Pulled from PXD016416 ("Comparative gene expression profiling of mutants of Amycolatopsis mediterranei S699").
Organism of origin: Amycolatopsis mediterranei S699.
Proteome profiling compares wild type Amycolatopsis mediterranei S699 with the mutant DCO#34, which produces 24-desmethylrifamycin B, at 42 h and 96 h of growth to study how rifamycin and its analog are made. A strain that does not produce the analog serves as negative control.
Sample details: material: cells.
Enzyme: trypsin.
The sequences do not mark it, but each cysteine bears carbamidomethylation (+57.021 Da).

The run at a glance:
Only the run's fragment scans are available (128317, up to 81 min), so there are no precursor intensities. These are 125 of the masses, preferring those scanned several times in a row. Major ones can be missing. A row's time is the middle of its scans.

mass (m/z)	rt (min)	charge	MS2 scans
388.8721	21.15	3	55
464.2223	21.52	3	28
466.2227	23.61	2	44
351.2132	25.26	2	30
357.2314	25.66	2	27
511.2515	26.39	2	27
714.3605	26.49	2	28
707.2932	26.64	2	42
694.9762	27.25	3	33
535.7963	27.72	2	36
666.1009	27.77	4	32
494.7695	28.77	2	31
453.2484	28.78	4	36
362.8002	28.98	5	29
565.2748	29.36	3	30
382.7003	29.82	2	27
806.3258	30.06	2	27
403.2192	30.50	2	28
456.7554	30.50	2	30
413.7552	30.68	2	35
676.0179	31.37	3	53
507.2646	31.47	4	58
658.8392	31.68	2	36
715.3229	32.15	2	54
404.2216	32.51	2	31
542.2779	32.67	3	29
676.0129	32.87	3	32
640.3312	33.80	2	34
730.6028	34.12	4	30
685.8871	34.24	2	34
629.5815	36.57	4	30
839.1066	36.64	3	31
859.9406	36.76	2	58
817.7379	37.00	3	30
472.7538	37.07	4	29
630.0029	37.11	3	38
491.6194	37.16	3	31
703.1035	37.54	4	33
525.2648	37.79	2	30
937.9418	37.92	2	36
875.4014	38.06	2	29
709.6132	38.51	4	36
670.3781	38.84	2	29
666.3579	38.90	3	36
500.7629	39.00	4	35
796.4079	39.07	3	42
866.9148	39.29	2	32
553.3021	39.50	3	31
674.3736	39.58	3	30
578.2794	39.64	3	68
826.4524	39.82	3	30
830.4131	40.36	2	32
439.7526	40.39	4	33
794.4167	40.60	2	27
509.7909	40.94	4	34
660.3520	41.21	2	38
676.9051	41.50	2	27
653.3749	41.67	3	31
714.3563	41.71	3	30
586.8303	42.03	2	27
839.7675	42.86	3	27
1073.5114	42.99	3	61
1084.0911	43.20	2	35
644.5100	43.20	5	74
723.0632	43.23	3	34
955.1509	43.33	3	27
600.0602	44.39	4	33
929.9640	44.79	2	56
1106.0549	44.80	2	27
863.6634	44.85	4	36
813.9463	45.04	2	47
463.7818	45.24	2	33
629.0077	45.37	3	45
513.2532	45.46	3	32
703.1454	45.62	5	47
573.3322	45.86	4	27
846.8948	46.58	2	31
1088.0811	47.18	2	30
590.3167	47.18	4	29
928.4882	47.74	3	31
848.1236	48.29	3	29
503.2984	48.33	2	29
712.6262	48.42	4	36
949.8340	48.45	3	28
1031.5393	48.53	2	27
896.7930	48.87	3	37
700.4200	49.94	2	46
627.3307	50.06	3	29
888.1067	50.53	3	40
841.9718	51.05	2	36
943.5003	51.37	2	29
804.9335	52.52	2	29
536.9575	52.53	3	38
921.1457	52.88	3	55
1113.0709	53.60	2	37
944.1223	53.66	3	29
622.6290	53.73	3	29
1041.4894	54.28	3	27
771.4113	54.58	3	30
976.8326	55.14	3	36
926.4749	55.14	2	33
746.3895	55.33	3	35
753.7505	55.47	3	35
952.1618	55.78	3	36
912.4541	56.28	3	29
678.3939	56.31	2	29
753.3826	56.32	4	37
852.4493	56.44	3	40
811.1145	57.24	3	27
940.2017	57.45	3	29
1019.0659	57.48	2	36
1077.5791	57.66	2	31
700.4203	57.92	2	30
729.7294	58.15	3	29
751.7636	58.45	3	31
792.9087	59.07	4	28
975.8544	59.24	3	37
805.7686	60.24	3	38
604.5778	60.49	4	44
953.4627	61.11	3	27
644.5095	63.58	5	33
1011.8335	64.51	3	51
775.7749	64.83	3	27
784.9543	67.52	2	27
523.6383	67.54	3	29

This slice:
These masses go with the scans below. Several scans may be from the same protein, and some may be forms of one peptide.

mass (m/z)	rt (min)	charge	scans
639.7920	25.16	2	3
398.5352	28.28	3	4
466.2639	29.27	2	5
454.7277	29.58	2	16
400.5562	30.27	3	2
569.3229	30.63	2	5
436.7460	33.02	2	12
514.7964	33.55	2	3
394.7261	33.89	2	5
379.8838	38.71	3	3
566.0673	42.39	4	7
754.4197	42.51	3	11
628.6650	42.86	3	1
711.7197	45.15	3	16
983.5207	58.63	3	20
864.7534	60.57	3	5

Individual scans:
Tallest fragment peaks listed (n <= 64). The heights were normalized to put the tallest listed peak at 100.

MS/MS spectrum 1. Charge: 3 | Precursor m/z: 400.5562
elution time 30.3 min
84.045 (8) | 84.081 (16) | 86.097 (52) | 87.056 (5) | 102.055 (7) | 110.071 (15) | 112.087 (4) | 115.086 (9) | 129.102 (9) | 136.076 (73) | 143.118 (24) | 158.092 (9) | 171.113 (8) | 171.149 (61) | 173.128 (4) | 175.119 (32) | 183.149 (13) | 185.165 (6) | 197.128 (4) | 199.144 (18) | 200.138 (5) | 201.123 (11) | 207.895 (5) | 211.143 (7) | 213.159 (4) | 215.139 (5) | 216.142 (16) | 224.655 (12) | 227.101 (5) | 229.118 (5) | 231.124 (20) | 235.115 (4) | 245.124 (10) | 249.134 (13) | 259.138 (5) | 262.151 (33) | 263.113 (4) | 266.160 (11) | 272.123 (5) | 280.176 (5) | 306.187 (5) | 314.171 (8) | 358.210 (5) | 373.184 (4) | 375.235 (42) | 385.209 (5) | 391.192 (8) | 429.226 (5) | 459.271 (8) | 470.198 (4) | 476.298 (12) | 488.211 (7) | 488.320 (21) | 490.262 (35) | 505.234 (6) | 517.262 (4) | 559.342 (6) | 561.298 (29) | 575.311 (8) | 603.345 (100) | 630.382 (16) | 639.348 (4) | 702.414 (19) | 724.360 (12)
Proposed peptide: KHPLYADLSR
ID confidence: 0.99
Assignments:
84.045 (8) n/a | 84.081 (16) imm K-NH3 | 86.097 (52) imm L/I | 87.056 (5) n/a | 102.055 (7) n/a | 110.071 (15) imm H | 112.087 (4) imm R-NH3 | 115.086 (9) n/a | 129.102 (9) n/a | 136.076 (73) imm Y | 143.118 (24) n/a | 158.092 (9) y1-NH3 | 171.113 (8) n/a | 171.149 (61) n/a | 173.128 (4) internal LS-CO | 175.119 (32) y1 | 183.149 (13) internal PL-CO | 185.165 (6) n/a | 197.128 (4) n/a | 199.144 (18) n/a | 200.138 (5) n/a | 201.123 (11) internal LS | 207.895 (5) n/a | 211.143 (7) internal PL | 213.159 (4) n/a | 215.139 (5) n/a | 216.142 (16) n/a | 224.655 (12) n/a | 227.101 (5) n/a | 229.118 (5) internal DL | 231.124 (20) n/a | 235.115 (4) n/a | 245.124 (10) y2-NH3 | 249.134 (13) b2-NH3 | 259.138 (5) n/a | 262.151 (33) y2 | 263.113 (4) n/a | 266.160 (11) b2 | 272.123 (5) n/a | 280.176 (5) n/a | 306.187 (5) n/a | 314.171 (8) n/a | 358.210 (5) y3-NH3 | 373.184 (4) n/a | 375.235 (42) y3 | 385.209 (5) n/a | 391.192 (8) n/a | 429.226 (5) n/a | 459.271 (8) b4-NH3 | 470.198 (4) n/a | 476.298 (12) b4 | 488.211 (7) n/a | 488.320 (21) n/a | 490.262 (35) y4 | 505.234 (6) n/a | 517.262 (4) n/a | 559.342 (6) n/a | 561.298 (29) y5 | 575.311 (8) n/a | 603.345 (100) n/a | 630.382 (16) n/a | 639.348 (4) n/a | 702.414 (19) n/a | 724.360 (12) y6

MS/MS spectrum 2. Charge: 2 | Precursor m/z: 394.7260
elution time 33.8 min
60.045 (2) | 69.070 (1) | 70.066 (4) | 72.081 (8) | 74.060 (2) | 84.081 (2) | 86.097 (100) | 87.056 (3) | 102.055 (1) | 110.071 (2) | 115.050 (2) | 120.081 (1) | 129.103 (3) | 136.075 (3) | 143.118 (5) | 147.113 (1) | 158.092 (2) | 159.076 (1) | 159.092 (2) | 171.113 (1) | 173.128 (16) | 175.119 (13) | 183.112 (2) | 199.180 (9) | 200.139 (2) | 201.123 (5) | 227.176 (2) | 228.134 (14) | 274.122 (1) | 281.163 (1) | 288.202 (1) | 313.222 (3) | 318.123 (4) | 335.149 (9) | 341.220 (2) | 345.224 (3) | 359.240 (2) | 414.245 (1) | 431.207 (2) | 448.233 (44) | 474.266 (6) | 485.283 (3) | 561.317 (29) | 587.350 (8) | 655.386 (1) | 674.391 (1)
Proposed peptide: GGLILCR
ID confidence: 0.99
Assignments:
60.045 (2) n/a | 69.070 (1) n/a | 70.066 (4) n/a | 72.081 (8) n/a | 74.060 (2) n/a | 84.081 (2) n/a | 86.097 (100) imm L/I | 87.056 (3) a2 | 102.055 (1) n/a | 110.071 (2) n/a | 115.050 (2) b2 | 120.081 (1) n/a | 129.103 (3) n/a | 136.075 (3) n/a | 143.118 (5) internal GL-CO | 147.113 (1) n/a | 158.092 (2) y1-NH3 | 159.076 (1) n/a | 159.092 (2) n/a | 171.113 (1) internal GL | 173.128 (16) n/a | 175.119 (13) y1 | 183.112 (2) n/a | 199.180 (9) internal LI-CO | 200.139 (2) a3 | 201.123 (5) n/a | 227.176 (2) internal LI | 228.134 (14) b3 | 274.122 (1) internal LC | 281.163 (1) y4^2 | 288.202 (1) n/a | 313.222 (3) a4 | 318.123 (4) y2-NH3 | 335.149 (9) y2 | 341.220 (2) b4 | 345.224 (3) n/a | 359.240 (2) n/a | 414.245 (1) n/a | 431.207 (2) y3-NH3 | 448.233 (44) y3 | 474.266 (6) n/a | 485.283 (3) n/a | 561.317 (29) y4 | 587.350 (8) n/a | 655.386 (1) n/a | 674.391 (1) n/a

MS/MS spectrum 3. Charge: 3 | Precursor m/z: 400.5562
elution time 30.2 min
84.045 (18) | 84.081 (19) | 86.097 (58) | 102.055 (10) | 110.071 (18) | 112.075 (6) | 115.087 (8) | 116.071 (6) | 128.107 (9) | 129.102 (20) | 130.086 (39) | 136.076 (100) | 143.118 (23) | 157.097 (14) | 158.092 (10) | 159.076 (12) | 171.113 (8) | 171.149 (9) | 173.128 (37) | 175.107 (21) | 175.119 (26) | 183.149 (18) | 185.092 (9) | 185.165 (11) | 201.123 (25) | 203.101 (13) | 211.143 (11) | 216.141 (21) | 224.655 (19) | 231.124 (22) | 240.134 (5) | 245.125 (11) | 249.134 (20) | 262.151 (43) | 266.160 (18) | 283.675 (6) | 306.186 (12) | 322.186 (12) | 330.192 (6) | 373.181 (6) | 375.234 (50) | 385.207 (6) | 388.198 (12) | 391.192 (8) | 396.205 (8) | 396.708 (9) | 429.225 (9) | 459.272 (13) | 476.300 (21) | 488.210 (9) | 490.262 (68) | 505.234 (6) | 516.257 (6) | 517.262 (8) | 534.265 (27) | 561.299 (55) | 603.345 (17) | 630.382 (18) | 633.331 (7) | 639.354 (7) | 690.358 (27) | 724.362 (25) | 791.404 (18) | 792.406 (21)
Same precursor as scan 1 and at about the same time. The peaks in common include scan 1's b2, b4, y1, y2, y3, y4, y5 and y6.
Proposed peptide: KHPLYADLSR
ID confidence: 0.99
Assignments:
84.045 (18) n/a | 84.081 (19) imm K-NH3 | 86.097 (58) imm L/I | 102.055 (10) n/a | 110.071 (18) imm H | 112.075 (6) n/a | 115.087 (8) n/a | 116.071 (6) n/a | 128.107 (9) n/a | 129.102 (20) n/a | 130.086 (39) n/a | 136.076 (100) imm Y | 143.118 (23) n/a | 157.097 (14) n/a | 158.092 (10) y1-NH3 | 159.076 (12) n/a | 171.113 (8) n/a | 171.149 (9) n/a | 173.128 (37) internal LS-CO | 175.107 (21) n/a | 175.119 (26) y1 | 183.149 (18) internal PL-CO | 185.092 (9) n/a | 185.165 (11) n/a | 201.123 (25) internal LS | 203.101 (13) n/a | 211.143 (11) internal PL | 216.141 (21) n/a | 224.655 (19) n/a | 231.124 (22) n/a | 240.134 (5) n/a | 245.125 (11) y2-NH3 | 249.134 (20) b2-NH3 | 262.151 (43) y2 | 266.160 (18) b2 | 283.675 (6) n/a | 306.186 (12) n/a | 322.186 (12) n/a | 330.192 (6) n/a | 373.181 (6) n/a | 375.234 (50) y3 | 385.207 (6) n/a | 388.198 (12) n/a | 391.192 (8) n/a | 396.205 (8) n/a | 396.708 (9) n/a | 429.225 (9) n/a | 459.272 (13) b4-NH3 | 476.300 (21) b4 | 488.210 (9) n/a | 490.262 (68) y4 | 505.234 (6) n/a | 516.257 (6) n/a | 517.262 (8) n/a | 534.265 (27) n/a | 561.299 (55) y5 | 603.345 (17) n/a | 630.382 (18) n/a | 633.331 (7) n/a | 639.354 (7) n/a | 690.358 (27) n/a | 724.362 (25) y6 | 791.404 (18) n/a | 792.406 (21) n/a

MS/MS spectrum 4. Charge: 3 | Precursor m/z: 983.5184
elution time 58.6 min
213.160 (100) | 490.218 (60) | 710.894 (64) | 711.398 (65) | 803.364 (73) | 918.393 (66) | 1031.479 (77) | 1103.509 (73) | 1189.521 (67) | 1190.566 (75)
Proposed peptide: VLTGGTDVHLVLVDLVQSALDGQQAEDR
ID confidence: 0.60
Alternative assignments: something else, 0.40
Assignments:
213.160 (100) b2 | 490.218 (60) y4 | 710.894 (64) n/a | 711.398 (65) n/a | 803.364 (73) y7 | 918.393 (66) y8 | 1031.479 (77) y9 | 1103.509 (73) n/a | 1189.521 (67) n/a | 1190.566 (75) n/a

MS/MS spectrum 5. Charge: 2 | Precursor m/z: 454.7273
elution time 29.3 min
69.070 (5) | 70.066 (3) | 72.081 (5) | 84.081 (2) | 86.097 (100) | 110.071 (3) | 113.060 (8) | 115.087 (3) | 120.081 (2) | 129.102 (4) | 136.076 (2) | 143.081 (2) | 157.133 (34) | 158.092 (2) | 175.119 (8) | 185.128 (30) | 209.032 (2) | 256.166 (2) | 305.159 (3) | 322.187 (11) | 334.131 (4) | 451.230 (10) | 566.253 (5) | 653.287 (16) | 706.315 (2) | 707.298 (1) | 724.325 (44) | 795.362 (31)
Proposed peptide: IAASDEFR
ID confidence: 0.99
Assignments:
69.070 (5) n/a | 70.066 (3) n/a | 72.081 (5) n/a | 84.081 (2) n/a | 86.097 (100) imm L/I | 110.071 (3) n/a | 113.060 (8) n/a | 115.087 (3) internal AA-CO | 120.081 (2) imm F | 129.102 (4) n/a | 136.076 (2) n/a | 143.081 (2) internal AA | 157.133 (34) a2 | 158.092 (2) y1-NH3 | 175.119 (8) y1 | 185.128 (30) b2 | 209.032 (2) n/a | 256.166 (2) b3 | 305.159 (3) y2-NH3 | 322.187 (11) y2 | 334.131 (4) n/a | 451.230 (10) y3 | 566.253 (5) y4 | 653.287 (16) y5 | 706.315 (2) y6-H2O | 707.298 (1) y6-NH3 | 724.325 (44) y6 | 795.362 (31) y7

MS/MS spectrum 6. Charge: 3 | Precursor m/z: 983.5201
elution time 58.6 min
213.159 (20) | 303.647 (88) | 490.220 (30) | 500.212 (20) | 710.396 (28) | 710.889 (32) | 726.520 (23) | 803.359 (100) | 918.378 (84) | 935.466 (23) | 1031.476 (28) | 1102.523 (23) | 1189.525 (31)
Proposed peptide: VLTGGTDVHLVLVDLVQSALDGQQAEDR
ID confidence: 0.90
Assignments:
213.159 (20) b2 | 303.647 (88) n/a | 490.220 (30) y4 | 500.212 (20) n/a | 710.396 (28) b14^2 | 710.889 (32) n/a | 726.520 (23) n/a | 803.359 (100) y7 | 918.378 (84) y8 | 935.466 (23) n/a | 1031.476 (28) y9 | 1102.523 (23) y10 | 1189.525 (31) y11

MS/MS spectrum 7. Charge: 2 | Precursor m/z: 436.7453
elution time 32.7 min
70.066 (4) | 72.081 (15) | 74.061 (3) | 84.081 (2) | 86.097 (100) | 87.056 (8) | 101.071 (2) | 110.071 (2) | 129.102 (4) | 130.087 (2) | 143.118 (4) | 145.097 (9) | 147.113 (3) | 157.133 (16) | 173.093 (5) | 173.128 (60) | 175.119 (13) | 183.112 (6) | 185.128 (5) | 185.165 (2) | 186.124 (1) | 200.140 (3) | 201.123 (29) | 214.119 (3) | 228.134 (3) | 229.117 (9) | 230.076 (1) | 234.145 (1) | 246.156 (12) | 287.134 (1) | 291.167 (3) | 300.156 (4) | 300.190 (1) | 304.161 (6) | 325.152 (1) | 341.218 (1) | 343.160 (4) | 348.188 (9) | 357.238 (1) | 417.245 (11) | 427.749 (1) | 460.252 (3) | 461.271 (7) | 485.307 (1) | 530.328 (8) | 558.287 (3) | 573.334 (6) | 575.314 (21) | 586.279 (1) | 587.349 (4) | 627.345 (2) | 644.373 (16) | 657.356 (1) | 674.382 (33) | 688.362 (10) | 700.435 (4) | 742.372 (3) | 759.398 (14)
Proposed peptide: IADLVDAR
ID confidence: 0.95
Assignments:
70.066 (4) n/a | 72.081 (15) imm V | 74.061 (3) n/a | 84.081 (2) n/a | 86.097 (100) imm L/I | 87.056 (8) n/a | 101.071 (2) n/a | 110.071 (2) n/a | 129.102 (4) n/a | 130.087 (2) n/a | 143.118 (4) n/a | 145.097 (9) n/a | 147.113 (3) n/a | 157.133 (16) a2 | 173.093 (5) n/a | 173.128 (60) n/a | 175.119 (13) y1 | 183.112 (6) n/a | 185.128 (5) b2 | 185.165 (2) n/a | 186.124 (1) n/a | 200.140 (3) n/a | 201.123 (29) n/a | 214.119 (3) n/a | 228.134 (3) n/a | 229.117 (9) n/a | 230.076 (1) n/a | 234.145 (1) n/a | 246.156 (12) y2 | 287.134 (1) n/a | 291.167 (3) n/a | 300.156 (4) b3 | 300.190 (1) n/a | 304.161 (6) n/a | 325.152 (1) n/a | 341.218 (1) n/a | 343.160 (4) n/a | 348.188 (9) n/a | 357.238 (1) n/a | 417.245 (11) n/a | 427.749 (1) n/a | 460.252 (3) y4 | 461.271 (7) n/a | 485.307 (1) n/a | 530.328 (8) n/a | 558.287 (3) n/a | 573.334 (6) y5 | 575.314 (21) n/a | 586.279 (1) n/a | 587.349 (4) n/a | 627.345 (2) n/a | 644.373 (16) n/a | 657.356 (1) n/a | 674.382 (33) n/a | 688.362 (10) y6 | 700.435 (4) n/a | 742.372 (3) y7-NH3 | 759.398 (14) y7
Another precursor seems to contribute: LDNLIER/2 at m/z 436.75, with 229.117 [b2], 304.161 [y2], 343.160 [b3], 417.245 [y3], 530.328 [y4], 644.373 [y5]

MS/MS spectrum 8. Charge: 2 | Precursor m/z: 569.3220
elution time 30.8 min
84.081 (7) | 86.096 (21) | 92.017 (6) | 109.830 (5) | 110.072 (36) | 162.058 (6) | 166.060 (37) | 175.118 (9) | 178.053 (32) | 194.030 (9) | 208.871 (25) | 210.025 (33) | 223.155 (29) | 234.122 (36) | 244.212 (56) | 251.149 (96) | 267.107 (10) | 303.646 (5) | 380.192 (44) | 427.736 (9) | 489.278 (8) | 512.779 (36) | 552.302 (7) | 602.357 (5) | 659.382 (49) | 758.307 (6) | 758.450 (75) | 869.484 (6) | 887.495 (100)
Proposed peptide: LHEVGITVNR
ID confidence: 0.99
Assignments:
84.081 (7) n/a | 86.096 (21) imm L/I | 92.017 (6) n/a | 109.830 (5) n/a | 110.072 (36) imm H | 162.058 (6) n/a | 166.060 (37) n/a | 175.118 (9) y1 | 178.053 (32) n/a | 194.030 (9) n/a | 208.871 (25) n/a | 210.025 (33) n/a | 223.155 (29) a2 | 234.122 (36) n/a | 244.212 (56) n/a | 251.149 (96) b2 | 267.107 (10) internal HE | 303.646 (5) n/a | 380.192 (44) b3 | 427.736 (9) n/a | 489.278 (8) y4 | 512.779 (36) y9^2 | 552.302 (7) n/a | 602.357 (5) y5 | 659.382 (49) y6 | 758.307 (6) n/a | 758.450 (75) y7 | 869.484 (6) y8-H2O | 887.495 (100) y8

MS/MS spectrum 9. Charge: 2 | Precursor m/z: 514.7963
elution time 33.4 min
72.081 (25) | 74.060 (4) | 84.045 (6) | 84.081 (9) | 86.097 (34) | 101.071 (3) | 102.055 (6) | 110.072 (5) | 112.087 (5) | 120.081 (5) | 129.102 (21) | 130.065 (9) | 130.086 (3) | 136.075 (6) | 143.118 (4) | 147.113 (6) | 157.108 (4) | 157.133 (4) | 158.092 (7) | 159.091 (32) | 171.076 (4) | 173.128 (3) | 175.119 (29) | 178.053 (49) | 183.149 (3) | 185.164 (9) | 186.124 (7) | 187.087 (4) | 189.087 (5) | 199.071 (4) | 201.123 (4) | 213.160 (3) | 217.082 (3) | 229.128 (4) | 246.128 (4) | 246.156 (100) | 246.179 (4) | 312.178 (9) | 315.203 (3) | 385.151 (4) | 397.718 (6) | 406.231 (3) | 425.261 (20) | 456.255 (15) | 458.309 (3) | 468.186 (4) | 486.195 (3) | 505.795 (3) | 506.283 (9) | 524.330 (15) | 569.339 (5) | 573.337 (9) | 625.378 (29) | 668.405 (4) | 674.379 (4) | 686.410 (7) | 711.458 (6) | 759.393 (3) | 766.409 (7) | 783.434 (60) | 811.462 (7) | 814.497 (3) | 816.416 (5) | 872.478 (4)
Relative to scan 7, the neutral mass is about 156.10 Da heavier. The peaks in common include that scan's y1, y2, y5 and y7. Shifted by that mass: that scan's b3 to 456.255 (b4 here).
Proposed peptide: RIADLVDAR
ID confidence: 0.99
Assignments:
72.081 (25) imm V | 74.060 (4) n/a | 84.045 (6) n/a | 84.081 (9) n/a | 86.097 (34) imm L/I | 101.071 (3) n/a | 102.055 (6) n/a | 110.072 (5) n/a | 112.087 (5) imm R-NH3 | 120.081 (5) n/a | 129.102 (21) n/a | 130.065 (9) n/a | 130.086 (3) n/a | 136.075 (6) n/a | 143.118 (4) n/a | 147.113 (6) n/a | 157.108 (4) y1-H2O | 157.133 (4) n/a | 158.092 (7) y1-NH3 | 159.091 (32) n/a | 171.076 (4) n/a | 173.128 (3) n/a | 175.119 (29) y1 | 178.053 (49) n/a | 183.149 (3) n/a | 185.164 (9) internal LV-CO | 186.124 (7) n/a | 187.087 (4) n/a | 189.087 (5) n/a | 199.071 (4) n/a | 201.123 (4) n/a | 213.160 (3) internal LV | 217.082 (3) n/a | 229.128 (4) y2-NH3 | 246.128 (4) n/a | 246.156 (100) y2 | 246.179 (4) n/a | 312.178 (9) n/a | 315.203 (3) n/a | 385.151 (4) n/a | 397.718 (6) n/a | 406.231 (3) n/a | 425.261 (20) n/a | 456.255 (15) b4 | 458.309 (3) n/a | 468.186 (4) n/a | 486.195 (3) n/a | 505.795 (3) precursor-H2O^2 | 506.283 (9) precursor-NH3^2 | 524.330 (15) n/a | 569.339 (5) b5 | 573.337 (9) y5 | 625.378 (29) n/a | 668.405 (4) b6 | 674.379 (4) n/a | 686.410 (7) n/a | 711.458 (6) n/a | 759.393 (3) y7 | 766.409 (7) b7-NH3 | 783.434 (60) b7 | 811.462 (7) n/a | 814.497 (3) n/a | 816.416 (5) n/a | 872.478 (4) y8

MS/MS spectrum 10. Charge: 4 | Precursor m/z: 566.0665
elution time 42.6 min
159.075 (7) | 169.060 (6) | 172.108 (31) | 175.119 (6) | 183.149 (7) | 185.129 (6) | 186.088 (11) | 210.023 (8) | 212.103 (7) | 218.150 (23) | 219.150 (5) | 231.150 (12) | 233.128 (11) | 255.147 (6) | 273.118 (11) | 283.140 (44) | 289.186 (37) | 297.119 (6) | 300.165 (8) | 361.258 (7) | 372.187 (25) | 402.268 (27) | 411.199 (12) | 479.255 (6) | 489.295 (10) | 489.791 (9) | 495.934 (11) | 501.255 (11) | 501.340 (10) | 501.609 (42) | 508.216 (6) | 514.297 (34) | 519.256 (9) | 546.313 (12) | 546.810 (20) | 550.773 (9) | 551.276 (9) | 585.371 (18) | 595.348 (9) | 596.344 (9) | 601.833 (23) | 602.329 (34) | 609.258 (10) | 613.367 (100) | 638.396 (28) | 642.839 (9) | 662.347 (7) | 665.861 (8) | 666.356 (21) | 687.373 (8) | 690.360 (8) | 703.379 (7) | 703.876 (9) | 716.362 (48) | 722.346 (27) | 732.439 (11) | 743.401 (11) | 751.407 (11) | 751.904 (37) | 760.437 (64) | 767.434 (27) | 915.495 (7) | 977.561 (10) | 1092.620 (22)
Proposed peptide: KINSAVFPGQQGGPLEHVIAAK
ID confidence: 0.99
Assignments:
159.075 (7) internal SA | 169.060 (6) n/a | 172.108 (31) n/a | 175.119 (6) n/a | 183.149 (7) n/a | 185.129 (6) internal IA | 186.088 (11) internal GQ | 210.023 (8) n/a | 212.103 (7) internal GGP | 218.150 (23) y2 | 219.150 (5) n/a | 231.150 (12) n/a | 233.128 (11) n/a | 255.147 (6) n/a | 273.118 (11) internal NSA | 283.140 (44) internal PGQ | 289.186 (37) y3 | 297.119 (6) n/a | 300.165 (8) n/a | 361.258 (7) n/a | 372.187 (25) internal NSAV | 402.268 (27) y4 | 411.199 (12) internal PGQQ | 479.255 (6) n/a | 489.295 (10) y9^2 | 489.791 (9) n/a | 495.934 (11) n/a | 501.255 (11) n/a | 501.340 (10) y5 | 501.609 (42) n/a | 508.216 (6) n/a | 514.297 (34) b5 | 519.256 (9) n/a | 546.313 (12) y11^2 | 546.810 (20) n/a | 550.773 (9) n/a | 551.276 (9) n/a | 585.371 (18) a6 | 595.348 (9) b6-H2O | 596.344 (9) b6-NH3 | 601.833 (23) y12-NH3^2 | 602.329 (34) n/a | 609.258 (10) n/a | 613.367 (100) b6 | 638.396 (28) y6 | 642.839 (9) b13^2 | 662.347 (7) n/a | 665.861 (8) y13-NH3^2 | 666.356 (21) n/a | 687.373 (8) n/a | 690.360 (8) n/a | 703.379 (7) n/a | 703.876 (9) n/a | 716.362 (48) n/a | 722.346 (27) n/a | 732.439 (11) a7 | 743.401 (11) b7-NH3 | 751.407 (11) y15^2 | 751.904 (37) n/a | 760.437 (64) b7 | 767.434 (27) y7 | 915.495 (7) n/a | 977.561 (10) y9 | 1092.620 (22) n/a

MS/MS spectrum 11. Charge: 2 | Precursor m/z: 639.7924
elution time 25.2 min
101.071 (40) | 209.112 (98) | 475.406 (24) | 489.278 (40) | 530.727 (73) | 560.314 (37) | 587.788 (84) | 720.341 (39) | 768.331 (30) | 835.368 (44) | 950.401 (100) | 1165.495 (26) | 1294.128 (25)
Proposed peptide: LSQDDCASAGVR
ID confidence: 0.99
Assignments:
101.071 (40) imm Q | 209.112 (98) n/a | 475.406 (24) n/a | 489.278 (40) y5 | 530.727 (73) y10-H2O^2 | 560.314 (37) y6 | 587.788 (84) n/a | 720.341 (39) y7 | 768.331 (30) n/a | 835.368 (44) y8 | 950.401 (100) y9 | 1165.495 (26) y11 | 1294.128 (25) n/a

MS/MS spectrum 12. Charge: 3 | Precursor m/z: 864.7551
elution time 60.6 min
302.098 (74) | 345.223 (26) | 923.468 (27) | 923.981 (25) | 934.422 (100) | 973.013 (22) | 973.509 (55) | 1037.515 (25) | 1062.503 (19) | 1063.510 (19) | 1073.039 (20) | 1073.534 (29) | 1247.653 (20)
Proposed peptide: ADDFAEVADVIAEALKPDFDDAVR
ID confidence: 0.60
Alternative assignments: something else, 0.40
Assignments:
302.098 (74) b3 | 345.223 (26) y3 | 923.468 (27) n/a | 923.981 (25) n/a | 934.422 (100) y8 | 973.013 (22) n/a | 973.509 (55) n/a | 1037.515 (25) n/a | 1062.503 (19) y9 | 1063.510 (19) y9 M+1 | 1073.039 (20) n/a | 1073.534 (29) n/a | 1247.653 (20) n/a

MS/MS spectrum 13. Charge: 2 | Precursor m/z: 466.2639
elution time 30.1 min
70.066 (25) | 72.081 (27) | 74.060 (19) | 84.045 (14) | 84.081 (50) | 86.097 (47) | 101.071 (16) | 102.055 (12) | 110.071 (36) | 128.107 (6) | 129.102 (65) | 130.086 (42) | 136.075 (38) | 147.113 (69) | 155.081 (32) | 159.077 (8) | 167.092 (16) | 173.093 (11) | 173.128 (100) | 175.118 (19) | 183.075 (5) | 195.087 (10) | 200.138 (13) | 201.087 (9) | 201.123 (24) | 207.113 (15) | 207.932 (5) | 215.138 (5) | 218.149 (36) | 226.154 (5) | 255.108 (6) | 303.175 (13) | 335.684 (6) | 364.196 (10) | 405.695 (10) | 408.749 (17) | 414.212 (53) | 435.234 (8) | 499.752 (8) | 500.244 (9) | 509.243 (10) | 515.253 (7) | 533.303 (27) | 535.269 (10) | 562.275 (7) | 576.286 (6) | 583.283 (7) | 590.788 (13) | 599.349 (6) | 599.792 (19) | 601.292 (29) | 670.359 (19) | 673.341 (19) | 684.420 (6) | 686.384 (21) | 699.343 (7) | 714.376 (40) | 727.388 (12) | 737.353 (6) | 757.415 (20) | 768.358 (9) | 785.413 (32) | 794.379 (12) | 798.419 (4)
Proposed peptide: DRVETLAK
ID confidence: 0.99
Assignments:
70.066 (25) n/a | 72.081 (27) imm V | 74.060 (19) imm T | 84.045 (14) imm E-H2O | 84.081 (50) imm K-NH3 | 86.097 (47) imm L/I | 101.071 (16) n/a | 102.055 (12) imm E | 110.071 (36) n/a | 128.107 (6) n/a | 129.102 (65) y1-H2O | 130.086 (42) y1-NH3 | 136.075 (38) n/a | 147.113 (69) y1 | 155.081 (32) n/a | 159.077 (8) n/a | 167.092 (16) n/a | 173.093 (11) n/a | 173.128 (100) n/a | 175.118 (19) n/a | 183.075 (5) n/a | 195.087 (10) n/a | 200.138 (13) y2-H2O | 201.087 (9) n/a | 201.123 (24) y2-NH3 | 207.113 (15) n/a | 207.932 (5) n/a | 215.138 (5) n/a | 218.149 (36) y2 | 226.154 (5) n/a | 255.108 (6) b2-NH3 | 303.175 (13) n/a | 335.684 (6) n/a | 364.196 (10) n/a | 405.695 (10) n/a | 408.749 (17) y7^2 | 414.212 (53) n/a | 435.234 (8) n/a | 499.752 (8) n/a | 500.244 (9) b4 | 509.243 (10) n/a | 515.253 (7) n/a | 533.303 (27) n/a | 535.269 (10) n/a | 562.275 (7) n/a | 576.286 (6) n/a | 583.283 (7) b5-H2O | 590.788 (13) n/a | 599.349 (6) n/a | 599.792 (19) n/a | 601.292 (29) b5 | 670.359 (19) n/a | 673.341 (19) n/a | 684.420 (6) n/a | 686.384 (21) a6 | 699.343 (7) n/a | 714.376 (40) b6 | 727.388 (12) n/a | 737.353 (6) n/a | 757.415 (20) a7 | 768.358 (9) n/a | 785.413 (32) b7 | 794.379 (12) n/a | 798.419 (4) n/a

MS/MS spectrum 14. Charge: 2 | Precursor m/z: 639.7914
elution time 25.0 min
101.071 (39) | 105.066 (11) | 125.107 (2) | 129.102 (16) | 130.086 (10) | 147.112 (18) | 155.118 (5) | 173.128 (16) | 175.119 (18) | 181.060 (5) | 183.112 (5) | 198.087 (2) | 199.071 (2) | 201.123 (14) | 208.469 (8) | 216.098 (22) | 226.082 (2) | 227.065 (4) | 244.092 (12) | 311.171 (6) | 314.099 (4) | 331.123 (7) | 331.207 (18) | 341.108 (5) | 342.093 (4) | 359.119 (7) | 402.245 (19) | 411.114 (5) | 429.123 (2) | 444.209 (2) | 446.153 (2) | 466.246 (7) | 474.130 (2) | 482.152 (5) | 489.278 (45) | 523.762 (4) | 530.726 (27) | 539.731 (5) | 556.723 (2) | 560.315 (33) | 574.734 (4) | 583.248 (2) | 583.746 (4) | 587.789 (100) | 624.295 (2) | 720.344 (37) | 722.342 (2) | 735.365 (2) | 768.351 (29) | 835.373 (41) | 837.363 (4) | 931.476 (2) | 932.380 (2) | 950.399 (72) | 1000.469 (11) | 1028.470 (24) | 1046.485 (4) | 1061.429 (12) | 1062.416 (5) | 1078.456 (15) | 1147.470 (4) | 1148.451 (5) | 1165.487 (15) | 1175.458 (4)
Same precursor as scan 11 and at about the same time. Recurring here: that scan's y5, y6, y7, y8, y9 and y11.
Proposed peptide: LSQDDCASAGVR
ID confidence: 0.99
Assignments:
101.071 (39) imm Q | 105.066 (11) n/a | 125.107 (2) n/a | 129.102 (16) n/a | 130.086 (10) n/a | 147.112 (18) n/a | 155.118 (5) n/a | 173.128 (16) a2 | 175.119 (18) y1 | 181.060 (5) n/a | 183.112 (5) b2-H2O | 198.087 (2) internal SQ-H2O | 199.071 (2) n/a | 201.123 (14) b2 | 208.469 (8) n/a | 216.098 (22) internal SQ | 226.082 (2) n/a | 227.065 (4) n/a | 244.092 (12) internal QD | 311.171 (6) b3-H2O | 314.099 (4) n/a | 331.123 (7) internal SQD | 331.207 (18) y3 | 341.108 (5) n/a | 342.093 (4) n/a | 359.119 (7) internal QDD | 402.245 (19) y4 | 411.114 (5) n/a | 429.123 (2) n/a | 444.209 (2) b4 | 446.153 (2) internal SQDD | 466.246 (7) n/a | 474.130 (2) n/a | 482.152 (5) n/a | 489.278 (45) y5 | 523.762 (4) n/a | 530.726 (27) y10-H2O^2 | 539.731 (5) y10^2 | 556.723 (2) n/a | 560.315 (33) y6 | 574.734 (4) y11-NH3^2 | 583.248 (2) y11^2 | 583.746 (4) n/a | 587.789 (100) n/a | 624.295 (2) n/a | 720.344 (37) y7 | 722.342 (2) n/a | 735.365 (2) n/a | 768.351 (29) n/a | 835.373 (41) y8 | 837.363 (4) n/a | 931.476 (2) n/a | 932.380 (2) y9-H2O | 950.399 (72) y9 | 1000.469 (11) n/a | 1028.470 (24) n/a | 1046.485 (4) n/a | 1061.429 (12) y10-NH3 | 1062.416 (5) n/a | 1078.456 (15) y10 | 1147.470 (4) y11-H2O | 1148.451 (5) y11-NH3 | 1165.487 (15) y11 | 1175.458 (4) n/a

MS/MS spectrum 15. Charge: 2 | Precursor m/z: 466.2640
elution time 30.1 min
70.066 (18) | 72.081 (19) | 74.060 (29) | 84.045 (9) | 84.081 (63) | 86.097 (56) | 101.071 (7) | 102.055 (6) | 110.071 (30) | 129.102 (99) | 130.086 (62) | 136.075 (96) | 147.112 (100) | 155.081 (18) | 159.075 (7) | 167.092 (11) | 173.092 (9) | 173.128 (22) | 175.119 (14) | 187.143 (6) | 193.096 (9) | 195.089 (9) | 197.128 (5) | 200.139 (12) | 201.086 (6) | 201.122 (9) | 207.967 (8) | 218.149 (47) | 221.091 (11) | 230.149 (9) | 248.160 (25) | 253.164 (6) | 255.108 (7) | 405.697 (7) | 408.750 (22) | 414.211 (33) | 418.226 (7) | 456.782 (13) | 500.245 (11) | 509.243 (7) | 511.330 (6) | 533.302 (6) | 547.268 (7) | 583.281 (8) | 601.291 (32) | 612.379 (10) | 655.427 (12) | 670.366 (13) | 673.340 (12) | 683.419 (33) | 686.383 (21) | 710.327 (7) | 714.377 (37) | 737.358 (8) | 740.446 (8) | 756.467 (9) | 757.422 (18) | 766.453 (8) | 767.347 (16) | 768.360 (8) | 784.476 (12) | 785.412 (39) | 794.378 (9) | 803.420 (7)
The same precursor as scan 13 and at about the same time. Recurring here: that scan's b4, b5, b6, b7, y1, y2 and y7^2.
Proposed peptide: DRVETLAK
ID confidence: 0.99
Assignments:
70.066 (18) n/a | 72.081 (19) imm V | 74.060 (29) imm T | 84.045 (9) imm E-H2O | 84.081 (63) imm K-NH3 | 86.097 (56) imm L/I | 101.071 (7) n/a | 102.055 (6) imm E | 110.071 (30) n/a | 129.102 (99) y1-H2O | 130.086 (62) y1-NH3 | 136.075 (96) n/a | 147.112 (100) y1 | 155.081 (18) n/a | 159.075 (7) n/a | 167.092 (11) n/a | 173.092 (9) n/a | 173.128 (22) n/a | 175.119 (14) n/a | 187.143 (6) n/a | 193.096 (9) n/a | 195.089 (9) n/a | 197.128 (5) n/a | 200.139 (12) y2-H2O | 201.086 (6) n/a | 201.122 (9) y2-NH3 | 207.967 (8) n/a | 218.149 (47) y2 | 221.091 (11) n/a | 230.149 (9) n/a | 248.160 (25) n/a | 253.164 (6) n/a | 255.108 (7) b2-NH3 | 405.697 (7) n/a | 408.750 (22) y7^2 | 414.211 (33) n/a | 418.226 (7) n/a | 456.782 (13) n/a | 500.245 (11) b4 | 509.243 (7) n/a | 511.330 (6) n/a | 533.302 (6) n/a | 547.268 (7) n/a | 583.281 (8) b5-H2O | 601.291 (32) b5 | 612.379 (10) n/a | 655.427 (12) n/a | 670.366 (13) n/a | 673.340 (12) n/a | 683.419 (33) n/a | 686.383 (21) a6 | 710.327 (7) n/a | 714.377 (37) b6 | 737.358 (8) n/a | 740.446 (8) n/a | 756.467 (9) n/a | 757.422 (18) a7 | 766.453 (8) n/a | 767.347 (16) n/a | 768.360 (8) n/a | 784.476 (12) n/a | 785.412 (39) b7 | 794.378 (9) n/a | 803.420 (7) n/a

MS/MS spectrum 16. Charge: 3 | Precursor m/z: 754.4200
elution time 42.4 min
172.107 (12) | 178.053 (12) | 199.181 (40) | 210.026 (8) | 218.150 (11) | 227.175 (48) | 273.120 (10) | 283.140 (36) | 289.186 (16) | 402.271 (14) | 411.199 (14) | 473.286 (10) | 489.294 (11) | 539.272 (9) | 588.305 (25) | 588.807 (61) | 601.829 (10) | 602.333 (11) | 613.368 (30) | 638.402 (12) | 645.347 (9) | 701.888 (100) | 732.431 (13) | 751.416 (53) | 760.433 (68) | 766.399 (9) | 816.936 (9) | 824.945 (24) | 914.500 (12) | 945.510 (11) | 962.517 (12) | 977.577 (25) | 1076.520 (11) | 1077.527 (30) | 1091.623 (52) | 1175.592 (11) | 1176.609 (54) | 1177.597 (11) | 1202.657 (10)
The same neutral mass as scan 10, in a different charge state and at about the same time. Shared peaks include that scan's b7, y2, y3, y4, y6, y9, y9^2 and y15^2.
Proposed peptide: KINSAVFPGQQGGPLEHVIAAK
ID confidence: 0.90
Assignments:
172.107 (12) n/a | 178.053 (12) n/a | 199.181 (40) n/a | 210.026 (8) n/a | 218.150 (11) y2 | 227.175 (48) n/a | 273.120 (10) internal NSA | 283.140 (36) internal PGQ | 289.186 (16) y3 | 402.271 (14) y4 | 411.199 (14) internal PGQQ | 473.286 (10) n/a | 489.294 (11) y9^2 | 539.272 (9) n/a | 588.305 (25) n/a | 588.807 (61) n/a | 601.829 (10) y12-NH3^2 | 602.333 (11) y12-NH3^2 M+1 | 613.368 (30) b6 | 638.402 (12) y6 | 645.347 (9) n/a | 701.888 (100) n/a | 732.431 (13) n/a | 751.416 (53) y15^2 | 760.433 (68) b7 | 766.399 (9) n/a | 816.936 (9) n/a | 824.945 (24) y16^2 | 914.500 (12) b9 | 945.510 (11) n/a | 962.517 (12) n/a | 977.577 (25) y9 | 1076.520 (11) n/a | 1077.527 (30) n/a | 1091.623 (52) y11 | 1175.592 (11) n/a | 1176.609 (54) n/a | 1177.597 (11) n/a | 1202.657 (10) y12-NH3

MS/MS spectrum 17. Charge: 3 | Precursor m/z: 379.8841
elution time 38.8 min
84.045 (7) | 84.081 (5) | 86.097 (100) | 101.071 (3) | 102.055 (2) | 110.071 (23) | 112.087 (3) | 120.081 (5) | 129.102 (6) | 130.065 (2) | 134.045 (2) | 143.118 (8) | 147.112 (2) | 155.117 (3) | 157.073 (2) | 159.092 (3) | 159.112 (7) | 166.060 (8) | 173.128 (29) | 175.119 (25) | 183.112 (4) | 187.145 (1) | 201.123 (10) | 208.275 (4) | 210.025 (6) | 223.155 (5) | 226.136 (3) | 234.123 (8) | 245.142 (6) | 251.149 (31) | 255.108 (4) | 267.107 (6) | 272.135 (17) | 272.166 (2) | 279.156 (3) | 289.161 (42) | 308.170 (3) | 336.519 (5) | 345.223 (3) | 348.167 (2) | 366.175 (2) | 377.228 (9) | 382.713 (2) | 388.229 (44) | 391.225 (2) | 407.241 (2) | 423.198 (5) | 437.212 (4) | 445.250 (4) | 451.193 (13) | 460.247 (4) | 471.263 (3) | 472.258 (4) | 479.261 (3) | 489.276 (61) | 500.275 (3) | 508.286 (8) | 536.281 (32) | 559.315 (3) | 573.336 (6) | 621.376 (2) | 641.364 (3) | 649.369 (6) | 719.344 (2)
Same neutral mass as scan 8, in a different charge state, but 8 min later. The peaks in common include that scan's b2, y1 and y4.
Proposed peptide: LHEVGITVNR
ID confidence: 0.99
Assignments:
84.045 (7) imm E-H2O | 84.081 (5) n/a | 86.097 (100) imm L/I | 101.071 (3) n/a | 102.055 (2) imm E | 110.071 (23) imm H | 112.087 (3) imm R-NH3 | 120.081 (5) n/a | 129.102 (6) n/a | 130.065 (2) n/a | 134.045 (2) n/a | 143.118 (8) n/a | 147.112 (2) n/a | 155.117 (3) n/a | 157.073 (2) n/a | 159.092 (3) n/a | 159.112 (7) n/a | 166.060 (8) n/a | 173.128 (29) internal TV-CO | 175.119 (25) y1 | 183.112 (4) internal TV-H2O | 187.145 (1) n/a | 201.123 (10) internal TV | 208.275 (4) n/a | 210.025 (6) n/a | 223.155 (5) a2 | 226.136 (3) n/a | 234.123 (8) n/a | 245.142 (6) y4^2 | 251.149 (31) b2 | 255.108 (4) n/a | 267.107 (6) internal HE | 272.135 (17) y2-NH3 | 272.166 (2) n/a | 279.156 (3) n/a | 289.161 (42) y2 | 308.170 (3) n/a | 336.519 (5) n/a | 345.223 (3) n/a | 348.167 (2) internal HEV-H2O | 366.175 (2) internal HEV | 377.228 (9) n/a | 382.713 (2) n/a | 388.229 (44) y3 | 391.225 (2) n/a | 407.241 (2) n/a | 423.198 (5) internal HEVG | 437.212 (4) n/a | 445.250 (4) n/a | 451.193 (13) n/a | 460.247 (4) n/a | 471.263 (3) y4-H2O | 472.258 (4) n/a | 479.261 (3) b4 | 489.276 (61) y4 | 500.275 (3) n/a | 508.286 (8) a5 | 536.281 (32) b5 | 559.315 (3) n/a | 573.336 (6) n/a | 621.376 (2) n/a | 641.364 (3) n/a | 649.369 (6) b6 | 719.344 (2) n/a

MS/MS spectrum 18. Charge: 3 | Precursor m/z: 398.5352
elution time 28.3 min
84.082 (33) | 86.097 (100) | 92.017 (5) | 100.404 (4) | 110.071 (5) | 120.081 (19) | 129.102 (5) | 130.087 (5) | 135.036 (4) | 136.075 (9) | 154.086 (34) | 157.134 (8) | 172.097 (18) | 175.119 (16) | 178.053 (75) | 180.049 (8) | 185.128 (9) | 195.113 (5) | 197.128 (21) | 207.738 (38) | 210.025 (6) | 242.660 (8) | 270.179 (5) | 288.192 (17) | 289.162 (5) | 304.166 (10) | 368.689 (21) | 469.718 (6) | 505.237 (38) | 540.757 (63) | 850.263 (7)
Proposed peptide: IAASDEFRER
ID confidence: 0.99
Assignments:
84.082 (33) n/a | 86.097 (100) imm L/I | 92.017 (5) n/a | 100.404 (4) n/a | 110.071 (5) n/a | 120.081 (19) imm F | 129.102 (5) n/a | 130.087 (5) n/a | 135.036 (4) n/a | 136.075 (9) n/a | 154.086 (34) n/a | 157.134 (8) a2 | 172.097 (18) n/a | 175.119 (16) y1 | 178.053 (75) n/a | 180.049 (8) n/a | 185.128 (9) b2 | 195.113 (5) n/a | 197.128 (21) n/a | 207.738 (38) n/a | 210.025 (6) n/a | 242.660 (8) n/a | 270.179 (5) n/a | 288.192 (17) n/a | 289.162 (5) n/a | 304.166 (10) y2 | 368.689 (21) y5^2 | 469.718 (6) y7^2 | 505.237 (38) y8^2 | 540.757 (63) y9^2 | 850.263 (7) n/a

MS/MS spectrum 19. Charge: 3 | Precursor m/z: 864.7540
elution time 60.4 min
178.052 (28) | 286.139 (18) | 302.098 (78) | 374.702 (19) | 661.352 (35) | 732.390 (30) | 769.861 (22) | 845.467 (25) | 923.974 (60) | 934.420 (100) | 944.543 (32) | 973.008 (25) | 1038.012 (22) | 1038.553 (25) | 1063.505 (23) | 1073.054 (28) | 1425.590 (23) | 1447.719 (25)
Proposed peptide: ADDFAEVADVIAEALKPDFDDAVR
ID confidence: 0.60
Alternative assignments: something else, 0.40
Assignments:
178.052 (28) n/a | 286.139 (18) internal VAD | 302.098 (78) b3 | 374.702 (19) n/a | 661.352 (35) n/a | 732.390 (30) n/a | 769.861 (22) n/a | 845.467 (25) n/a | 923.974 (60) n/a | 934.420 (100) y8 | 944.543 (32) n/a | 973.008 (25) n/a | 1038.012 (22) n/a | 1038.553 (25) n/a | 1063.505 (23) n/a | 1073.054 (28) n/a | 1425.590 (23) n/a | 1447.719 (25) n/a

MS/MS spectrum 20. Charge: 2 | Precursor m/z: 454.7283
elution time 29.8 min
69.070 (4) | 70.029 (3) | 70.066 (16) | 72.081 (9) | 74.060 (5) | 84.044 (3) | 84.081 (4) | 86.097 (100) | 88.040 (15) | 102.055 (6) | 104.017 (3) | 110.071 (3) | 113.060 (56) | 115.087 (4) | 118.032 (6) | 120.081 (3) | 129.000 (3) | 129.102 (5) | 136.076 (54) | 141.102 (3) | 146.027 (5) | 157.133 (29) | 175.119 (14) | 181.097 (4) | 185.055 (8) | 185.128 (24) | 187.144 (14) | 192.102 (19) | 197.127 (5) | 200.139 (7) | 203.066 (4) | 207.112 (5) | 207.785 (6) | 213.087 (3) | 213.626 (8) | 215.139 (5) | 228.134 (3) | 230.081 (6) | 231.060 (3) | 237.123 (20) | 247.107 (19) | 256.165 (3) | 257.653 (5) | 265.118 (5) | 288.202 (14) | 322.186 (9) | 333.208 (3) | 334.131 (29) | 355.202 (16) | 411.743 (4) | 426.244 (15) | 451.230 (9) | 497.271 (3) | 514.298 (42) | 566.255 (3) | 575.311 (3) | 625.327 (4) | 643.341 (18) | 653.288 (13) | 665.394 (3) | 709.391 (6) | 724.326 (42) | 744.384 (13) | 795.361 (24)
Same precursor as scan 5 and at about the same time. Shared peaks include scan 5's b3, y1, y2, y3, y4, y5, y6 and y7.
Proposed peptide: IAASDEFR
ID confidence: 0.99
Assignments:
69.070 (4) n/a | 70.029 (3) n/a | 70.066 (16) n/a | 72.081 (9) n/a | 74.060 (5) n/a | 84.044 (3) imm E-H2O | 84.081 (4) n/a | 86.097 (100) imm L/I | 88.040 (15) imm D | 102.055 (6) imm E | 104.017 (3) n/a | 110.071 (3) n/a | 113.060 (56) n/a | 115.087 (4) n/a | 118.032 (6) n/a | 120.081 (3) imm F | 129.000 (3) n/a | 129.102 (5) n/a | 136.076 (54) n/a | 141.102 (3) n/a | 146.027 (5) n/a | 157.133 (29) a2 | 175.119 (14) y1 | 181.097 (4) n/a | 185.055 (8) n/a | 185.128 (24) b2 | 187.144 (14) n/a | 192.102 (19) n/a | 197.127 (5) n/a | 200.139 (7) n/a | 203.066 (4) n/a | 207.112 (5) n/a | 207.785 (6) n/a | 213.087 (3) n/a | 213.626 (8) n/a | 215.139 (5) n/a | 228.134 (3) n/a | 230.081 (6) n/a | 231.060 (3) n/a | 237.123 (20) n/a | 247.107 (19) n/a | 256.165 (3) b3 | 257.653 (5) n/a | 265.118 (5) n/a | 288.202 (14) n/a | 322.186 (9) y2 | 333.208 (3) n/a | 334.131 (29) n/a | 355.202 (16) n/a | 411.743 (4) n/a | 426.244 (15) n/a | 451.230 (9) y3 | 497.271 (3) n/a | 514.298 (42) n/a | 566.255 (3) y4 | 575.311 (3) n/a | 625.327 (4) n/a | 643.341 (18) n/a | 653.288 (13) y5 | 665.394 (3) n/a | 709.391 (6) n/a | 724.326 (42) y6 | 744.384 (13) n/a | 795.361 (24) y7

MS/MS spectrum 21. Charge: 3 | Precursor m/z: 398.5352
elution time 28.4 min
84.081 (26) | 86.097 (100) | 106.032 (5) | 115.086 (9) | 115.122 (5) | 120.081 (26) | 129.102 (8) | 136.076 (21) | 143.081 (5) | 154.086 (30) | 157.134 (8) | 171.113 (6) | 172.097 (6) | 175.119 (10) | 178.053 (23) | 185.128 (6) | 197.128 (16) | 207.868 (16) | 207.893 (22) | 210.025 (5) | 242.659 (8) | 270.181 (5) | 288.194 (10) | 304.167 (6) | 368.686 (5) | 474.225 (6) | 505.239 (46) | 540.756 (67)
Same precursor as scan 18 and at about the same time. Shared peaks include that scan's b2, y1, y5^2, y8^2 and y9^2.
Proposed peptide: IAASDEFRER
ID confidence: 0.99
Assignments:
84.081 (26) n/a | 86.097 (100) imm L/I | 106.032 (5) n/a | 115.086 (9) internal AA-CO | 115.122 (5) n/a | 120.081 (26) imm F | 129.102 (8) n/a | 136.076 (21) n/a | 143.081 (5) internal AA | 154.086 (30) n/a | 157.134 (8) a2 | 171.113 (6) n/a | 172.097 (6) n/a | 175.119 (10) y1 | 178.053 (23) n/a | 185.128 (6) b2 | 197.128 (16) n/a | 207.868 (16) n/a | 207.893 (22) n/a | 210.025 (5) n/a | 242.659 (8) n/a | 270.181 (5) n/a | 288.194 (10) n/a | 304.167 (6) n/a | 368.686 (5) y5^2 | 474.225 (6) n/a | 505.239 (46) y8^2 | 540.756 (67) y9^2

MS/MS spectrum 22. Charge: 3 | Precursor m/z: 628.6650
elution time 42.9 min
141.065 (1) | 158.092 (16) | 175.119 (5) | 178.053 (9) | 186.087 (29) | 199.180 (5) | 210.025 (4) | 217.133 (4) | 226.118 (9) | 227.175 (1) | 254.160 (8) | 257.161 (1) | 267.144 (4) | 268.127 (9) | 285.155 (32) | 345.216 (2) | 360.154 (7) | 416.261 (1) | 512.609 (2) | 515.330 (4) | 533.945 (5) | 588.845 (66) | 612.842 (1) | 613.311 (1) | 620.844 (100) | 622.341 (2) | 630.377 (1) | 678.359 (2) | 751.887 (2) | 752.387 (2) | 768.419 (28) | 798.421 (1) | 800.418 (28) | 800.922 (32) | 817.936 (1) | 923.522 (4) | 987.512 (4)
Proposed peptide: NAVPFDPRPPM(ox)ITSGLR
ID confidence: 0.90
Assignments:
141.065 (1) n/a | 158.092 (16) a2 | 175.119 (5) y1 | 178.053 (9) n/a | 186.087 (29) b2 | 199.180 (5) n/a | 210.025 (4) n/a | 217.133 (4) n/a | 226.118 (9) n/a | 227.175 (1) n/a | 254.160 (8) internal PR | 257.161 (1) a3 | 267.144 (4) b3-H2O | 268.127 (9) b3-NH3 | 285.155 (32) b3 | 345.216 (2) n/a | 360.154 (7) internal PFD | 416.261 (1) n/a | 512.609 (2) n/a | 515.330 (4) n/a | 533.945 (5) y14^3 | 588.845 (66) y11-CH4SO^2 | 612.842 (1) n/a | 613.311 (1) internal PFDPR | 620.844 (100) y11^2 | 622.341 (2) n/a | 630.377 (1) n/a | 678.359 (2) y12^2 | 751.887 (2) y13^2 | 752.387 (2) y13^2 M+1 | 768.419 (28) y14-CH4SO^2 | 798.421 (1) n/a | 800.418 (28) y14^2 | 800.922 (32) y14^2 M+1 | 817.936 (1) n/a | 923.522 (4) n/a | 987.512 (4) n/a

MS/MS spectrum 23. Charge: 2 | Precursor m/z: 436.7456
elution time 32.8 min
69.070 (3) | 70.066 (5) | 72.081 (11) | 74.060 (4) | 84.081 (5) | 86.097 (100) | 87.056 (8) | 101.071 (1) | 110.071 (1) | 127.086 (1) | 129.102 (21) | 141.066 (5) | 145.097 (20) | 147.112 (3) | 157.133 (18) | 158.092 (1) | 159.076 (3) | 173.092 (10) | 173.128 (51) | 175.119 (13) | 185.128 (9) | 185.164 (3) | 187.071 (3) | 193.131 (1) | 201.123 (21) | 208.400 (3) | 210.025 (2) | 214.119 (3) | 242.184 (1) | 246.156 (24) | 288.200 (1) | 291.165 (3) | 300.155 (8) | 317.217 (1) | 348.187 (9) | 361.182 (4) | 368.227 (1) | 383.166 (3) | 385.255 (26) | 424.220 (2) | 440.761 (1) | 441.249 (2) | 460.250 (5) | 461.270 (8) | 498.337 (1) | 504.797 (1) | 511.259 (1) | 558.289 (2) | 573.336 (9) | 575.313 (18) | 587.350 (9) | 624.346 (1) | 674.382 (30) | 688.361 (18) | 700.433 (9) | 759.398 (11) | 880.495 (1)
The same precursor as scan 7 and at about the same time. Shared peaks include scan 7's b2, b3, y1, y2, y4, y5, y6 and y7.
Proposed peptide: IADLVDAR
ID confidence: 0.99
Assignments:
69.070 (3) n/a | 70.066 (5) n/a | 72.081 (11) imm V | 74.060 (4) n/a | 84.081 (5) n/a | 86.097 (100) imm L/I | 87.056 (8) n/a | 101.071 (1) n/a | 110.071 (1) n/a | 127.086 (1) n/a | 129.102 (21) n/a | 141.066 (5) n/a | 145.097 (20) n/a | 147.112 (3) n/a | 157.133 (18) a2 | 158.092 (1) y1-NH3 | 159.076 (3) internal AD-CO | 173.092 (10) n/a | 173.128 (51) n/a | 175.119 (13) y1 | 185.128 (9) b2 | 185.164 (3) n/a | 187.071 (3) internal AD | 193.131 (1) n/a | 201.123 (21) n/a | 208.400 (3) n/a | 210.025 (2) n/a | 214.119 (3) n/a | 242.184 (1) n/a | 246.156 (24) y2 | 288.200 (1) n/a | 291.165 (3) n/a | 300.155 (8) b3 | 317.217 (1) n/a | 348.187 (9) n/a | 361.182 (4) y3 | 368.227 (1) n/a | 383.166 (3) n/a | 385.255 (26) n/a | 424.220 (2) n/a | 440.761 (1) n/a | 441.249 (2) n/a | 460.250 (5) y4 | 461.270 (8) n/a | 498.337 (1) n/a | 504.797 (1) n/a | 511.259 (1) n/a | 558.289 (2) n/a | 573.336 (9) y5 | 575.313 (18) n/a | 587.350 (9) n/a | 624.346 (1) n/a | 674.382 (30) n/a | 688.361 (18) y6 | 700.433 (9) n/a | 759.398 (11) y7 | 880.495 (1) n/a

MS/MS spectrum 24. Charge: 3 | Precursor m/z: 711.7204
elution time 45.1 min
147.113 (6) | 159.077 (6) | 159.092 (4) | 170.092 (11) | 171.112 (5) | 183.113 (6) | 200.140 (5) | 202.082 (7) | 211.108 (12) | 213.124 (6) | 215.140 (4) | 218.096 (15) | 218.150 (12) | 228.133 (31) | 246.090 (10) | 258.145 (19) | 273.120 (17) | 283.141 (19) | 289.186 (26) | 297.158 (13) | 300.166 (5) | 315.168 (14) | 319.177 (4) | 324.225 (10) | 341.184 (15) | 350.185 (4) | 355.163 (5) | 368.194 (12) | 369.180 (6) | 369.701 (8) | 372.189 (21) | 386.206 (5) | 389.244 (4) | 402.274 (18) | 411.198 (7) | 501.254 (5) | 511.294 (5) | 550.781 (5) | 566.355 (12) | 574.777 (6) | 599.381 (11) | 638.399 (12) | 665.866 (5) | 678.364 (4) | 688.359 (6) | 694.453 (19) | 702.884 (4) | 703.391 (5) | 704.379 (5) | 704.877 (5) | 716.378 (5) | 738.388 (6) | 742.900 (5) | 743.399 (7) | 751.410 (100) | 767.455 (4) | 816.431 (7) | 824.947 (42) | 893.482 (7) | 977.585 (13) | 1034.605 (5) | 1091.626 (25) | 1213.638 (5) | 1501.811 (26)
Relative to scan 10, the neutral mass is about 128.10 Da lighter. Shared peaks include that scan's y2, y3, y4, y6 and y15^2. Shifted by that mass: scan 10's b5 to 386.206 (b4 here).
Proposed peptide: INSAVFPGQQGGPLEHVIAAK
ID confidence: 0.99
Assignments:
147.113 (6) y1 | 159.077 (6) internal SA | 159.092 (4) n/a | 170.092 (11) n/a | 171.112 (5) internal AV | 183.113 (6) n/a | 200.140 (5) a2 | 202.082 (7) internal NS | 211.108 (12) b2-NH3 | 213.124 (6) n/a | 215.140 (4) n/a | 218.096 (15) n/a | 218.150 (12) y2 | 228.133 (31) b2 | 246.090 (10) n/a | 258.145 (19) internal SAV | 273.120 (17) internal NSA | 283.141 (19) internal PGQ | 289.186 (26) y3 | 297.158 (13) b3-H2O | 300.166 (5) n/a | 315.168 (14) b3 | 319.177 (4) n/a | 324.225 (10) n/a | 341.184 (15) n/a | 350.185 (4) n/a | 355.163 (5) n/a | 368.194 (12) b4-H2O | 369.180 (6) b4-NH3 | 369.701 (8) n/a | 372.189 (21) internal NSAV | 386.206 (5) b4 | 389.244 (4) n/a | 402.274 (18) y4 | 411.198 (7) internal PGQQ | 501.254 (5) n/a | 511.294 (5) n/a | 550.781 (5) n/a | 566.355 (12) n/a | 574.777 (6) n/a | 599.381 (11) n/a | 638.399 (12) y6 | 665.866 (5) y13-NH3^2 | 678.364 (4) n/a | 688.359 (6) n/a | 694.453 (19) n/a | 702.884 (4) y14^2 | 703.391 (5) y14^2 M+1 | 704.379 (5) n/a | 704.877 (5) n/a | 716.378 (5) n/a | 738.388 (6) n/a | 742.900 (5) y15-NH3^2 | 743.399 (7) y15-NH3^2 M+1 | 751.410 (100) y15^2 | 767.455 (4) y7 | 816.431 (7) y16-NH3^2 | 824.947 (42) y16^2 | 893.482 (7) n/a | 977.585 (13) y9 | 1034.605 (5) y10 | 1091.626 (25) y11 | 1213.638 (5) n/a | 1501.811 (26) y15

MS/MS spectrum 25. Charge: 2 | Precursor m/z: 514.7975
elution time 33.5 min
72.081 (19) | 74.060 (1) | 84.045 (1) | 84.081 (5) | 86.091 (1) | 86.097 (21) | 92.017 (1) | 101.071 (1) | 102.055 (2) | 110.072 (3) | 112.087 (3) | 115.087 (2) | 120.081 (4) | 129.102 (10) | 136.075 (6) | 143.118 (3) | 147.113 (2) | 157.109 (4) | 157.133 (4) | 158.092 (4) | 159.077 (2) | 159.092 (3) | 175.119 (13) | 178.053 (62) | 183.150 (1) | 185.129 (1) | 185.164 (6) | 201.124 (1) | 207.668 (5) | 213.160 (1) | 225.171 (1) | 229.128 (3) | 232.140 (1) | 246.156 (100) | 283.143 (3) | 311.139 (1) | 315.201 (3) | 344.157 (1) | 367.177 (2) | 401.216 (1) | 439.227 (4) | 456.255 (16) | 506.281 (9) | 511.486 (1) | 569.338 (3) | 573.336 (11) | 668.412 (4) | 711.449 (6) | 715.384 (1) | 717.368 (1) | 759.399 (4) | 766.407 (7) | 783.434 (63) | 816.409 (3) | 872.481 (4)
Same precursor as scan 9 and at about the same time. Recurring here: that scan's b5, b6, b7, y1, y2, y5, y7 and y8.
Proposed peptide: RIADLVDAR
ID confidence: 0.99
Assignments:
72.081 (19) imm V | 74.060 (1) n/a | 84.045 (1) n/a | 84.081 (5) n/a | 86.091 (1) n/a | 86.097 (21) imm L/I | 92.017 (1) n/a | 101.071 (1) n/a | 102.055 (2) n/a | 110.072 (3) n/a | 112.087 (3) imm R-NH3 | 115.087 (2) n/a | 120.081 (4) n/a | 129.102 (10) n/a | 136.075 (6) n/a | 143.118 (3) n/a | 147.113 (2) n/a | 157.109 (4) y1-H2O | 157.133 (4) internal IA-CO | 158.092 (4) y1-NH3 | 159.077 (2) n/a | 159.092 (3) n/a | 175.119 (13) y1 | 178.053 (62) n/a | 183.150 (1) n/a | 185.129 (1) internal IA | 185.164 (6) internal LV-CO | 201.124 (1) n/a | 207.668 (5) n/a | 213.160 (1) internal LV | 225.171 (1) n/a | 229.128 (3) y2-NH3 | 232.140 (1) n/a | 246.156 (100) y2 | 283.143 (3) n/a | 311.139 (1) n/a | 315.201 (3) n/a | 344.157 (1) y3-NH3 | 367.177 (2) n/a | 401.216 (1) n/a | 439.227 (4) b4-NH3 | 456.255 (16) b4 | 506.281 (9) precursor-NH3^2 | 511.486 (1) n/a | 569.338 (3) b5 | 573.336 (11) y5 | 668.412 (4) b6 | 711.449 (6) n/a | 715.384 (1) n/a | 717.368 (1) n/a | 759.399 (4) y7 | 766.407 (7) b7-NH3 | 783.434 (63) b7 | 816.409 (3) n/a | 872.481 (4) y8

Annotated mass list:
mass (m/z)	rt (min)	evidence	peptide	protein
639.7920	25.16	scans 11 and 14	LSQDDCASAGVR	glyA
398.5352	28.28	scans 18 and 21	IAASDEFRER	glyA
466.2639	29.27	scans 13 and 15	DRVETLAK	glyA
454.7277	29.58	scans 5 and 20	IAASDEFR	glyA
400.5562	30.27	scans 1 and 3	KHPLYADLSR	glyA
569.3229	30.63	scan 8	LHEVGITVNR	glyA
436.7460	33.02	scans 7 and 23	IADLVDAR	glyA
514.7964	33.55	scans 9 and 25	RIADLVDAR	glyA
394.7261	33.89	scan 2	GGLILCR	glyA
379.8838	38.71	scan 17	LHEVGITVNR	glyA
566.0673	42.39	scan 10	KINSAVFPGQQGGPLEHVIAAK	glyA
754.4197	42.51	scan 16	KINSAVFPGQQGGPLEHVIAAK	glyA
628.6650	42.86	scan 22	NAVPFDPRPPM(ox)ITSGLR	glyA
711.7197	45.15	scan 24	INSAVFPGQQGGPLEHVIAAK	glyA
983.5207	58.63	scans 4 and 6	VLTGGTDVHLVLVDLVQSALDGQQAEDR	glyA
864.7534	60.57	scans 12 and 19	ADDFAEVADVIAEALKPDFDDAVR (uncertain)	glyA, if the peptide is right

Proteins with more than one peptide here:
- Scans 1, 2, 3, 5, 6, 7, 8, 9, 10, 11, 13, 14, 15, 16, 17, 18, 20, 21, 22, 23, 24 and 25: 13 peptides of Serine hydroxymethyltransferase (glyA, A0A9R0U773). These scans cover residues 189-197, 237-243, 249-270, 276-285, 300-366 and 407-424 of its 424 residues. Scans 4, 12 and 19 may belong here too.